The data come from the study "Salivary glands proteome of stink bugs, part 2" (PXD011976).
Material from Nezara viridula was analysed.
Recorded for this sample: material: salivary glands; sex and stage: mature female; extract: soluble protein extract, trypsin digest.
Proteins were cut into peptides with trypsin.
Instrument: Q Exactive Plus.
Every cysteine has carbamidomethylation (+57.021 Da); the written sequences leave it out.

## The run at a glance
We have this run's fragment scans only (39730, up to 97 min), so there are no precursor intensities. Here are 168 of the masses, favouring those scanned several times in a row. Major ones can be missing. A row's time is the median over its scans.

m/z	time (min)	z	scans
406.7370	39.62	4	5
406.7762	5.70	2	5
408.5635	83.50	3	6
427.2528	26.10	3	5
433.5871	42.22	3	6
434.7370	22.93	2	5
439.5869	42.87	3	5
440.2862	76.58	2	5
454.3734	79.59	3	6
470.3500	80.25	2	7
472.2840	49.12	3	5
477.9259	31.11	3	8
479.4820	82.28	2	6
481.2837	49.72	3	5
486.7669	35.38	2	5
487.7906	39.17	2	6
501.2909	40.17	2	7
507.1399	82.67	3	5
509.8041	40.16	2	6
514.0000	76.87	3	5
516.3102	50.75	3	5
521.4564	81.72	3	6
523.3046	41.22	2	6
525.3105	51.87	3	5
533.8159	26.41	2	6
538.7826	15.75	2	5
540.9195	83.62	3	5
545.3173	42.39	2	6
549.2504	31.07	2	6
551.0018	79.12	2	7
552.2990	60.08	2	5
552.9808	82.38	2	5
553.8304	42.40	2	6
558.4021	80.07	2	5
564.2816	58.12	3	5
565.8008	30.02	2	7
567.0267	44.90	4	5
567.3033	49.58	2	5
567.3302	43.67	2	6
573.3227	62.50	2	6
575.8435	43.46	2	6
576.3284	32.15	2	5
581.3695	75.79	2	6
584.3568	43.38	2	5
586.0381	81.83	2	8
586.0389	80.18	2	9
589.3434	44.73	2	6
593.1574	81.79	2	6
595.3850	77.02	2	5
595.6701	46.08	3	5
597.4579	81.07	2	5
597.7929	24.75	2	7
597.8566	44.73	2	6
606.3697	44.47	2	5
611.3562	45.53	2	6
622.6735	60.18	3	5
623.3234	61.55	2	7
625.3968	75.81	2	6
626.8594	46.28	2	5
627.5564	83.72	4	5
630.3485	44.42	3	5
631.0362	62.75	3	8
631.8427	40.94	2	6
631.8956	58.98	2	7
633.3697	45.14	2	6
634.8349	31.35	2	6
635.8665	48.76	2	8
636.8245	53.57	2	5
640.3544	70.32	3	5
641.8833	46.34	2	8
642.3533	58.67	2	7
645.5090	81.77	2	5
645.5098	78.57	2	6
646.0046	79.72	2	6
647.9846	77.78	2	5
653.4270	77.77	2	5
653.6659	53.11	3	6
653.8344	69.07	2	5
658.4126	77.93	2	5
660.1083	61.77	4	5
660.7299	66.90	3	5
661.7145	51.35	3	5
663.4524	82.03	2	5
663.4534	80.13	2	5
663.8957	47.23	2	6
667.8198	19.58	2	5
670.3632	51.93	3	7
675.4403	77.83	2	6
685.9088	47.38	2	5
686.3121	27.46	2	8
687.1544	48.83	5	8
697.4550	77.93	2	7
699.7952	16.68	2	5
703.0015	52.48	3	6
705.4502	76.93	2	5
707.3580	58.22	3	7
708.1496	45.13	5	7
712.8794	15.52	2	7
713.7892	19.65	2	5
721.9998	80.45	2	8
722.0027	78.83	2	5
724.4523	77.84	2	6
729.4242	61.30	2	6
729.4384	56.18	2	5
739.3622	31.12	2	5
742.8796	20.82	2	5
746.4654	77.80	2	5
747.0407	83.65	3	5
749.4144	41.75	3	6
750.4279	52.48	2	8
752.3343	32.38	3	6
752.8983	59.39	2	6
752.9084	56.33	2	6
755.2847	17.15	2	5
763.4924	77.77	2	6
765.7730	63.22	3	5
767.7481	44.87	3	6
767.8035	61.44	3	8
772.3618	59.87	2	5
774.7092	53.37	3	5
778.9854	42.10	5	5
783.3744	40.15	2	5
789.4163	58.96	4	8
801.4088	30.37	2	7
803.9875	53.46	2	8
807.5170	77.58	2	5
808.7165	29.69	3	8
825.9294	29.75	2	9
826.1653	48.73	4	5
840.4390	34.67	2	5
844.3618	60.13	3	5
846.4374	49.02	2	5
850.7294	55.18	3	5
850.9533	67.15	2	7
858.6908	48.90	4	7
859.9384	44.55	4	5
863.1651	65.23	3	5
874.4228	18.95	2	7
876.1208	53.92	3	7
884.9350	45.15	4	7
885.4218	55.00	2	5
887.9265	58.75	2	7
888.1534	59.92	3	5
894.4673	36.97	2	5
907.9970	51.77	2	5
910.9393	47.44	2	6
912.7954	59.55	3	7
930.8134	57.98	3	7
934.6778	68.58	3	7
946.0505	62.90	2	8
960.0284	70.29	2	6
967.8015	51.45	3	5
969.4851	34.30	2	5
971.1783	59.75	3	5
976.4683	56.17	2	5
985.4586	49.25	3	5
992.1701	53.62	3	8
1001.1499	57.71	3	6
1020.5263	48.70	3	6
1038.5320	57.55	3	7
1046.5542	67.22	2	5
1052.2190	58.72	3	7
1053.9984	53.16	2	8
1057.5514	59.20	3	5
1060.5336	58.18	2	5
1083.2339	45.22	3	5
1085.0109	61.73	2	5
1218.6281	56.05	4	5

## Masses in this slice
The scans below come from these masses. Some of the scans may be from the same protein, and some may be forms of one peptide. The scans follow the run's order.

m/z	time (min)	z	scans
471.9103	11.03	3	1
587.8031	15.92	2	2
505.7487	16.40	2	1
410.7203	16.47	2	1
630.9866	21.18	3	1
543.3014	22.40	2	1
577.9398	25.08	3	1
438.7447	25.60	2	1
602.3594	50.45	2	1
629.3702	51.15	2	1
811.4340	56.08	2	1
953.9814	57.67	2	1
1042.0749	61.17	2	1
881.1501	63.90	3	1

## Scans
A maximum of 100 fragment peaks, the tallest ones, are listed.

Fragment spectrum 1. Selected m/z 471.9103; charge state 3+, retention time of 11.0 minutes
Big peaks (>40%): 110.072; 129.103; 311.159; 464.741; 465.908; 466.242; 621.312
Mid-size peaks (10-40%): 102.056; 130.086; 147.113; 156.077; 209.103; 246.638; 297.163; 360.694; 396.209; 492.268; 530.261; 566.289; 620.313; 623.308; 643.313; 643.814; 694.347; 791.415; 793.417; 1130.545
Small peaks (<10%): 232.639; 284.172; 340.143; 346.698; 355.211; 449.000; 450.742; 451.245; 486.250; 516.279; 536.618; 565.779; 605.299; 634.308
Best match: RPTHEVAHMAHK (prob. 99%)
Protein: Uncharacterized protein (NEZAVI_LOCUS7321, A0A9P0MKJ8)
Interpreted peaks:
147.113 y1
284.172 y2
486.250 y4
623.308 y5
694.347 y6
793.417 y7
355.211 b3
492.268 b4
246.638 b4 2+
621.312 b5
311.159 b5 2+
360.694 b6 2+
791.415 b7
396.209 b7 2+
464.741 b8 2+
530.261 b9 2+
1130.545 b10
565.779 b10 2+
634.308 b11 2+
129.103 y1-H2O
130.086 y1-NH3
620.313 y11-H2O 2+
465.908 precursor-H2O 3+
209.103 int AH
340.143 int AHM
102.056 E immonium
110.072 H immonium
466.242 precursor-H2O 3+ iso1

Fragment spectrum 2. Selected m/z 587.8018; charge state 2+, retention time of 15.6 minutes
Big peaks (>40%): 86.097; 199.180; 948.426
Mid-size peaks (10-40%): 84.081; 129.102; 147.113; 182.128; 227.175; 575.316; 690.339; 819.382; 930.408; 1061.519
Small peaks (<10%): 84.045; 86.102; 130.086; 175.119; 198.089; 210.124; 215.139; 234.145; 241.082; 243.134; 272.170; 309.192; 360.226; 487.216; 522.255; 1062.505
Best match: ILEEDSQNVK (prob. 99%)
Protein: peptidylprolyl isomerase (NEZAVI_LOCUS5969, A0A9P0ML95)
Interpreted peaks:
147.113 y1
360.226 y3
575.316 y5
690.339 y6
819.382 y7
948.426 y8
1061.519 y9
227.175 b2
129.102 y1-H2O
130.086 y1-NH3
930.408 y8-H2O
522.255 y9-H2O 2+
199.180 a2
215.139 int LE-CO
243.134 int LE
84.045 E-H2O immonium
84.081 K-NH3 immonium
86.097 L/I immonium

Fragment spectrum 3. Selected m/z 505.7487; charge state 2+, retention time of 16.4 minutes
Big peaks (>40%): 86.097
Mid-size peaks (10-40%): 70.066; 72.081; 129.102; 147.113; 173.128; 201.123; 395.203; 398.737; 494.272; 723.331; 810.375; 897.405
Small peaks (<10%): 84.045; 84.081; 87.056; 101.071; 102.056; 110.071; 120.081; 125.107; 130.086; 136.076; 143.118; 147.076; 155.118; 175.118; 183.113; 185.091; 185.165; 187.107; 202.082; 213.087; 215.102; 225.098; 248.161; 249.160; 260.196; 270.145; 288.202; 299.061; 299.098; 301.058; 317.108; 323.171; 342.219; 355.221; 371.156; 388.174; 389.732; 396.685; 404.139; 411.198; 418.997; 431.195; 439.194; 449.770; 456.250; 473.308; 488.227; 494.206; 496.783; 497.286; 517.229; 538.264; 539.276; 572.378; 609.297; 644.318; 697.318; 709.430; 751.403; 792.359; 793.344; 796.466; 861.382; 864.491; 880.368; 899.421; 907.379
Best match: LSSNDVGYR (prob. 99%)
Protein: UBX domain-containing protein 4 (NEZAVI_LOCUS12434, A0A9P0HLH5)
Interpreted peaks:
175.118 y1
395.203 y3
494.272 y4
609.297 y5
723.331 y6
810.375 y7
897.405 y8
201.123 b2
517.229 b5
792.359 y7-H2O
793.344 y7-NH3
396.685 y7-H2O 2+
880.368 y8-NH3
183.113 b2-H2O
270.145 b3-H2O
173.128 a2
202.082 int SN
299.098 int SND-H2O
317.108 int SND
404.139 int SSND
72.081 V immonium
86.097 L/I immonium
87.056 N immonium
136.076 Y immonium
Further peaks fit a co-eluting peptide: VDSHVVNIK, charge 2, m/z 505.79; its peaks: y1 147.113, b2 215.102, y2 260.196, b4 439.194, y4 473.308, b5 538.264, y5 572.378, y6 709.430, y7 796.466

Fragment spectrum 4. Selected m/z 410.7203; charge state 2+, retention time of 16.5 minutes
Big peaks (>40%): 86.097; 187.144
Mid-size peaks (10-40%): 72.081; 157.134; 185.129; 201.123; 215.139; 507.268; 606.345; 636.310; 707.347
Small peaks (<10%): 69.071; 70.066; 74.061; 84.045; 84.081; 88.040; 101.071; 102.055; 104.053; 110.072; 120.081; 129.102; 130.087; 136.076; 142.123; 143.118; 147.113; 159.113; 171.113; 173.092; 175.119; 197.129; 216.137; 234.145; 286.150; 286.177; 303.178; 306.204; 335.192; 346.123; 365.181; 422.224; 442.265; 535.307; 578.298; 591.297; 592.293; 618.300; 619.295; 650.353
Best match: IAEGFQR (prob. 95%)
Protein: GH26 domain-containing protein (NEZAVI_LOCUS688, A0A9P0GX22)
Interpreted peaks:
175.119 y1
303.178 y2
507.268 y4
636.310 y5
707.347 y6
185.129 b2
286.150 y2-NH3
618.300 y5-H2O
157.134 a2
286.177 a3
84.045 E-H2O immonium
86.097 L/I immonium
101.071 Q immonium
102.055 E immonium
120.081 F immonium
Further peaks fit a co-eluting peptide: TIALSTSK, charge 2, m/z 410.74; its peaks: y1 147.113, b2 215.139, y2 234.145, y3 335.192, y4 422.224, y5 535.307, y6 606.345

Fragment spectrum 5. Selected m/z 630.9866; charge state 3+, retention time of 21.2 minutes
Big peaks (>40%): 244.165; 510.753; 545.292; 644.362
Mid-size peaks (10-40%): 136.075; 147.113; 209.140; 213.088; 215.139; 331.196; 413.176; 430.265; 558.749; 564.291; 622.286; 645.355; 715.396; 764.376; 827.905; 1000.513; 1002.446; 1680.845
Best match: LKEEYTPSNNAVDVSPK (prob. 99%)
Protein: peptidylprolyl isomerase (NEZAVI_LOCUS5969, A0A9P0ML95)
Interpreted peaks:
147.113 y1
244.165 y2
331.196 y3
430.265 y4
545.292 y5
644.362 y6
715.396 y7
564.291 y11 2+
764.376 b6
413.176 int PSNN
136.075 Y immonium

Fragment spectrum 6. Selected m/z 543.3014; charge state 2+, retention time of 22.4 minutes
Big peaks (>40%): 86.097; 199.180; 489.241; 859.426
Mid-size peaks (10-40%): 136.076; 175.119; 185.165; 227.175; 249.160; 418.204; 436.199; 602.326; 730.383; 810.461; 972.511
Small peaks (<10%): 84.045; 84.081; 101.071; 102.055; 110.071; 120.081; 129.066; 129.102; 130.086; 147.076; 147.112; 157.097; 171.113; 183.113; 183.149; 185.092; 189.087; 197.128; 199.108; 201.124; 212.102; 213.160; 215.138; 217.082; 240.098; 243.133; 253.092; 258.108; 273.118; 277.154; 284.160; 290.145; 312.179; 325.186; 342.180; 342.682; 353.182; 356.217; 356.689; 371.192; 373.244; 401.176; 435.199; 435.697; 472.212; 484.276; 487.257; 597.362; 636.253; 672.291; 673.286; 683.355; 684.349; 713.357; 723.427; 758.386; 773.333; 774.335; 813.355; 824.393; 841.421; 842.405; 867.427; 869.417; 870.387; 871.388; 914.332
Best match: ILEQIAQDR (prob. 99%)
Protein: UBX domain-containing protein 4 (NEZAVI_LOCUS12434, A0A9P0HLH5)
Interpreted peaks:
175.119 y1
290.145 y2
418.204 y3
489.241 y4
602.326 y5
730.383 y6
859.426 y7
972.511 y8
227.175 b2
356.217 b3
484.276 b4
597.362 b5
273.118 y2-NH3
401.176 y3-NH3
472.212 y4-NH3
713.357 y6-NH3
356.689 y6-H2O 2+
841.421 y7-H2O
842.405 y7-NH3
199.180 a2
215.138 int LE-CO
240.098 int EQ-H2O
243.133 int LE
258.108 int EQ
353.182 int LEQ-H2O
371.192 int LEQ
84.045 E-H2O immonium
86.097 L/I immonium
101.071 Q immonium
102.055 E immonium

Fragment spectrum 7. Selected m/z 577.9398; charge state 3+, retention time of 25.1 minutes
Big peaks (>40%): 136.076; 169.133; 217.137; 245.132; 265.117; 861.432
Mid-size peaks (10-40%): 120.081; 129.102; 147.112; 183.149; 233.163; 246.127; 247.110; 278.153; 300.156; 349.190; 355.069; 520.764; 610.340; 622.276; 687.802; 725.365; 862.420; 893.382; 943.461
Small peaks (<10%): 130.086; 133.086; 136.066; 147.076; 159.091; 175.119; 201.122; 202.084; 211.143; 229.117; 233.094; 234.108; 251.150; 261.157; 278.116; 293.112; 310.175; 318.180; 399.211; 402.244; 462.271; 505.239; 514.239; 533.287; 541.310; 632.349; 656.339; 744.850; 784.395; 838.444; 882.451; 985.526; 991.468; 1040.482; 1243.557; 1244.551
Best match: LMIMTDQDQDGSHIK (prob. 99%)
Protein: DNA topoisomerase 2 (NEZAVI_LOCUS7975, A0A9P0MPM6)
Interpreted peaks:
147.112 y1
541.310 y5
656.339 y6
784.395 y7
1243.557 y11
622.276 y11 2+
687.802 y12 2+
245.132 b2
129.102 y1-H2O
130.086 y1-NH3
505.239 y9-H2O 2+
217.137 a2
1244.551 y11 iso1
Further peaks fit a co-eluting peptide: AVFIDGGIHAR, charge 2, m/z 578.32; its peaks: y1 175.119, b3 318.180, y6 610.340, y7 725.365, y9 985.526

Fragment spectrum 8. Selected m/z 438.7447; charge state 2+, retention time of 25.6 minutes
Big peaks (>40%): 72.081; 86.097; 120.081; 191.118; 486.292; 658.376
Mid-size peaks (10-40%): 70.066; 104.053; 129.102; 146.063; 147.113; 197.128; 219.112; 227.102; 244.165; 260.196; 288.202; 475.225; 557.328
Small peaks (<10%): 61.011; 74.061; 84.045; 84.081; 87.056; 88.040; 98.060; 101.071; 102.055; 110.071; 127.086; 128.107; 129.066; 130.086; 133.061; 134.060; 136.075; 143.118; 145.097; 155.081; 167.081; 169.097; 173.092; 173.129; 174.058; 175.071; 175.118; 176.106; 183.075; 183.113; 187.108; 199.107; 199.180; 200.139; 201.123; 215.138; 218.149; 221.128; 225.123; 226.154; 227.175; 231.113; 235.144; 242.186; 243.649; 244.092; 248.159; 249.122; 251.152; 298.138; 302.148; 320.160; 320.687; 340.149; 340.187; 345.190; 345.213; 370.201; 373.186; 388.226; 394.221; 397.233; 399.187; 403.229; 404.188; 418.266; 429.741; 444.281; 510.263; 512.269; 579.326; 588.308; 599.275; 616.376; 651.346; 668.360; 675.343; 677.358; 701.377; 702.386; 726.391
Best match: AFTAPELK (prob. 99%)
Protein: Uncharacterized protein (NEZAVI_LOCUS7321, A0A9P0MKJ8)
Interpreted peaks:
147.113 y1
260.196 y2
486.292 y4
243.649 y4 2+
557.328 y5
658.376 y6
403.229 y7 2+
219.112 b2
320.160 b3
129.102 y1-H2O
130.086 y1-NH3
242.186 y2-H2O
320.687 y6-H2O 2+
394.221 y7-H2O 2+
302.148 b3-H2O
373.186 b4-H2O
599.275 b6-H2O
191.118 a2
429.741 precursor-H2O 2+
145.097 int TA-CO
155.081 int TA-H2O
169.097 int AP
173.092 int TA
199.107 int PE-CO
221.128 int FT-CO
227.102 int PE
231.113 int FT-H2O
249.122 int FT
298.138 int APE
340.187 int PEL
399.187 int TAPE
70.066 P immonium
74.061 T immonium
84.045 E-H2O immonium
84.081 K-NH3 immonium
86.097 L/I immonium
102.055 E immonium
120.081 F immonium
Further peaks fit a co-eluting peptide: LLHSAGFLANDR, charge 3, m/z 438.57; its peaks: y1 175.118, b2 227.175, y3 404.188, y4 475.225, b6 579.326, y5 588.308, b7 726.391

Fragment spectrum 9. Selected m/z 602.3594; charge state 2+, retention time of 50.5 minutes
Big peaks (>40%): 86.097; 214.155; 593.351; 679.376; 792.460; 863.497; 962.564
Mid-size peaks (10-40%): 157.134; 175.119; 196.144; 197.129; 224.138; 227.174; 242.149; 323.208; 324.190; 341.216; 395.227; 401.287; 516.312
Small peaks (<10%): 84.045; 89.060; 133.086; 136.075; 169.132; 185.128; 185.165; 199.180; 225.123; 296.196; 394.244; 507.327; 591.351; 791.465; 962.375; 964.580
Best match: QLVAIYDILR (prob. 99%)
Protein: Uncharacterized protein (NEZAVI_LOCUS7321, A0A9P0MKJ8)
Interpreted peaks:
175.119 y1
401.287 y3
516.312 y4
679.376 y5
792.460 y6
863.497 y7
962.564 y8
242.149 b2
341.216 b3
224.138 b2-H2O
225.123 b2-NH3
323.208 b3-H2O
324.190 b3-NH3
394.244 b4-H2O
395.227 b4-NH3
507.327 b5-H2O
214.155 a2
593.351 precursor-H2O 2+
157.134 int AI-CO
185.128 int AI
199.180 int IL-CO
227.174 int IL
84.045 Q-NH3 immonium
86.097 L/I immonium
136.075 Y immonium

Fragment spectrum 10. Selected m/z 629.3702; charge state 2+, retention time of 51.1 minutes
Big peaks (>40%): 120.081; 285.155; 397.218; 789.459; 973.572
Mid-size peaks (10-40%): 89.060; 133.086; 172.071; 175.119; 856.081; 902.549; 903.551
Best match: NGLALSALFVPR (prob. 90%)
Protein: WD repeat-containing protein 75 second beta-propeller domain-containing protein (NEZAVI_LOCUS6449, A0A9P0H6G1)
Interpreted peaks:
175.119 y1
789.459 y7
902.549 y8
973.572 y9
172.071 b2
285.155 b3
120.081 F immonium

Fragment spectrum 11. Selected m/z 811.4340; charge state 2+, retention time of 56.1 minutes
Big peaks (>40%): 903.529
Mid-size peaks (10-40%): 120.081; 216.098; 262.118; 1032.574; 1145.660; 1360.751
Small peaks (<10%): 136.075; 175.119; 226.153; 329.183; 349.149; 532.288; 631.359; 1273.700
Best match: FNSQLEPLYELLR (prob. 99%)
Protein: General transcription factor IIE subunit 1 (NEZAVI_LOCUS10802, A0A9P0MR30)
Interpreted peaks:
175.119 y1
903.529 y7
1032.574 y8
1145.660 y9
1273.700 y10
1360.751 y11
262.118 b2
349.149 b3
216.098 int SQ
329.183 int SQL
120.081 F immonium
136.075 Y immonium

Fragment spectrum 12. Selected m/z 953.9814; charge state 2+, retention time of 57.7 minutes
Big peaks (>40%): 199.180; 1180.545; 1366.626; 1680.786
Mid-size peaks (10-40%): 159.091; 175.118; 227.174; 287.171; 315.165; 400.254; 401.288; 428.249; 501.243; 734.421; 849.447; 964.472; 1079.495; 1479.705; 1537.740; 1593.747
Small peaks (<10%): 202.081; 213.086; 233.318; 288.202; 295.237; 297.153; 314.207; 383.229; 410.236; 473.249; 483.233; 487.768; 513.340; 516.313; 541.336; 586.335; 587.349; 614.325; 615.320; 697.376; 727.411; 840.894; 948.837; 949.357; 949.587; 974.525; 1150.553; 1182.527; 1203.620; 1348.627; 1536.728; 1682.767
Best match: IISGGLWTDDDFADLIR (prob. 99%)
Protein: Uncharacterized protein (NEZAVI_LOCUS7321, A0A9P0MKJ8)
Interpreted peaks:
175.118 y1
288.202 y2
401.288 y3
516.313 y4
587.349 y5
734.421 y6
849.447 y7
964.472 y8
1079.495 y9
1180.545 y10
1366.626 y11
1479.705 y12
1536.728 y13
1593.747 y14
1680.786 y15
840.894 y15 2+
227.174 b2
314.207 b3
428.249 b5
541.336 b6
727.411 b7
1348.627 y11-H2O
410.236 b5-H2O
199.180 a2
400.254 a5
513.340 a6
202.081 int SGG
315.165 int ISGG
159.091 W immonium
1537.740 y13 iso1

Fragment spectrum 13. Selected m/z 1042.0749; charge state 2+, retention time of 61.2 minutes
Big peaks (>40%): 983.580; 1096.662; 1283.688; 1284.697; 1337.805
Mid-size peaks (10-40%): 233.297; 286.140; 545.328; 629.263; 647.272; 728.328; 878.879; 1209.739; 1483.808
Best match: AVDMETVQILPELVSTLPK (prob. 90%)
Protein: Uncharacterized protein (NEZAVI_LOCUS7321, A0A9P0MKJ8)
Interpreted peaks:
545.328 y5
983.580 y9
1096.662 y10
1209.739 y11
1337.805 y12
286.140 b3
647.272 b6
629.263 b6-H2O
728.328 b7-H2O

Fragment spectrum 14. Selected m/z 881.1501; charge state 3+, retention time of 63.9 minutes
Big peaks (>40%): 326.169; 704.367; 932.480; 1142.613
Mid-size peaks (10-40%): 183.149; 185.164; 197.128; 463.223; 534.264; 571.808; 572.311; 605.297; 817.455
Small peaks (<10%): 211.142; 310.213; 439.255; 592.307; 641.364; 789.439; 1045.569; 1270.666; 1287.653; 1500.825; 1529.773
Best match: LVPVPSLFFIGNSGAPIDIVAANSSR (prob. 90%)
Protein: UBX domain-containing protein 4 (NEZAVI_LOCUS12434, A0A9P0HLH5)
Interpreted peaks:
463.223 y4
534.264 y5
605.297 y6
704.367 y7
817.455 y8
932.480 y9
1045.569 y10
1142.613 y11
571.808 y11 2+
1270.666 y13
310.213 b3
185.164 a2
183.149 int PI-CO
197.128 int VP
211.142 int PI
326.169 int PID
439.255 int PIDI
641.364 int PVPSLF
572.311 y11 2+ iso1

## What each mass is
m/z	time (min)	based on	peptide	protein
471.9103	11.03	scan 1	RPTHEVAHMAHK	Uncharacterized protein (A0A9P0MKJ8)
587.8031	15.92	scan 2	ILEEDSQNVK	peptidylprolyl isomerase (A0A9P0ML95)
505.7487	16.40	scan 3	LSSNDVGYR	UBX domain-containing protein 4 (A0A9P0HLH5)
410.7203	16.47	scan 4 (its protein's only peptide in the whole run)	IAEGFQR	GH26 domain-containing protein (A0A9P0GX22) (rests on one peptide)
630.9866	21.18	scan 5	LKEEYTPSNNAVDVSPK	peptidylprolyl isomerase (A0A9P0ML95)
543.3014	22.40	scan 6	ILEQIAQDR	UBX domain-containing protein 4 (A0A9P0HLH5)
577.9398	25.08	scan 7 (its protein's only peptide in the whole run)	LMIMTDQDQDGSHIK	DNA topoisomerase 2 (A0A9P0MPM6) (rests on one peptide)
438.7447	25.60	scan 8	AFTAPELK	Uncharacterized protein (A0A9P0MKJ8)
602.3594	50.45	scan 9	QLVAIYDILR	Uncharacterized protein (A0A9P0MKJ8)
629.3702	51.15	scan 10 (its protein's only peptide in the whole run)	NGLALSALFVPR	WD repeat-containing protein 75 second beta-propeller domain-containing protein (A0A9P0H6G1) (rests on one peptide)
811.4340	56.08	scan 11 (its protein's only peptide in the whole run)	FNSQLEPLYELLR	General transcription factor IIE subunit 1 (A0A9P0MR30) (rests on one peptide)
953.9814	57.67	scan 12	IISGGLWTDDDFADLIR	Uncharacterized protein (A0A9P0MKJ8)
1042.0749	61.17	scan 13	AVDMETVQILPELVSTLPK	Uncharacterized protein (A0A9P0MKJ8)
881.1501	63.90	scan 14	LVPVPSLFFIGNSGAPIDIVAANSSR	UBX domain-containing protein 4 (A0A9P0HLH5)

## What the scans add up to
- Scans 1, 8, 9, 12 and 13: 5 peptides of Uncharacterized protein (NEZAVI_LOCUS7321, A0A9P0MKJ8). These scans cover residues 80-89, 173-191, 258-265, 290-306 and 328-339 of its 451 residues.
- Scans 2 and 5: 2 peptides of peptidylprolyl isomerase (NEZAVI_LOCUS5969, A0A9P0ML95). These scans cover residues 15-31 and 347-356 of its 523 residues.
- Scans 3, 6 and 14: 3 peptides of UBX domain-containing protein 4 (NEZAVI_LOCUS12434, A0A9P0HLH5). These scans cover residues 59-67, 75-100 and 259-267 of its 514 residues.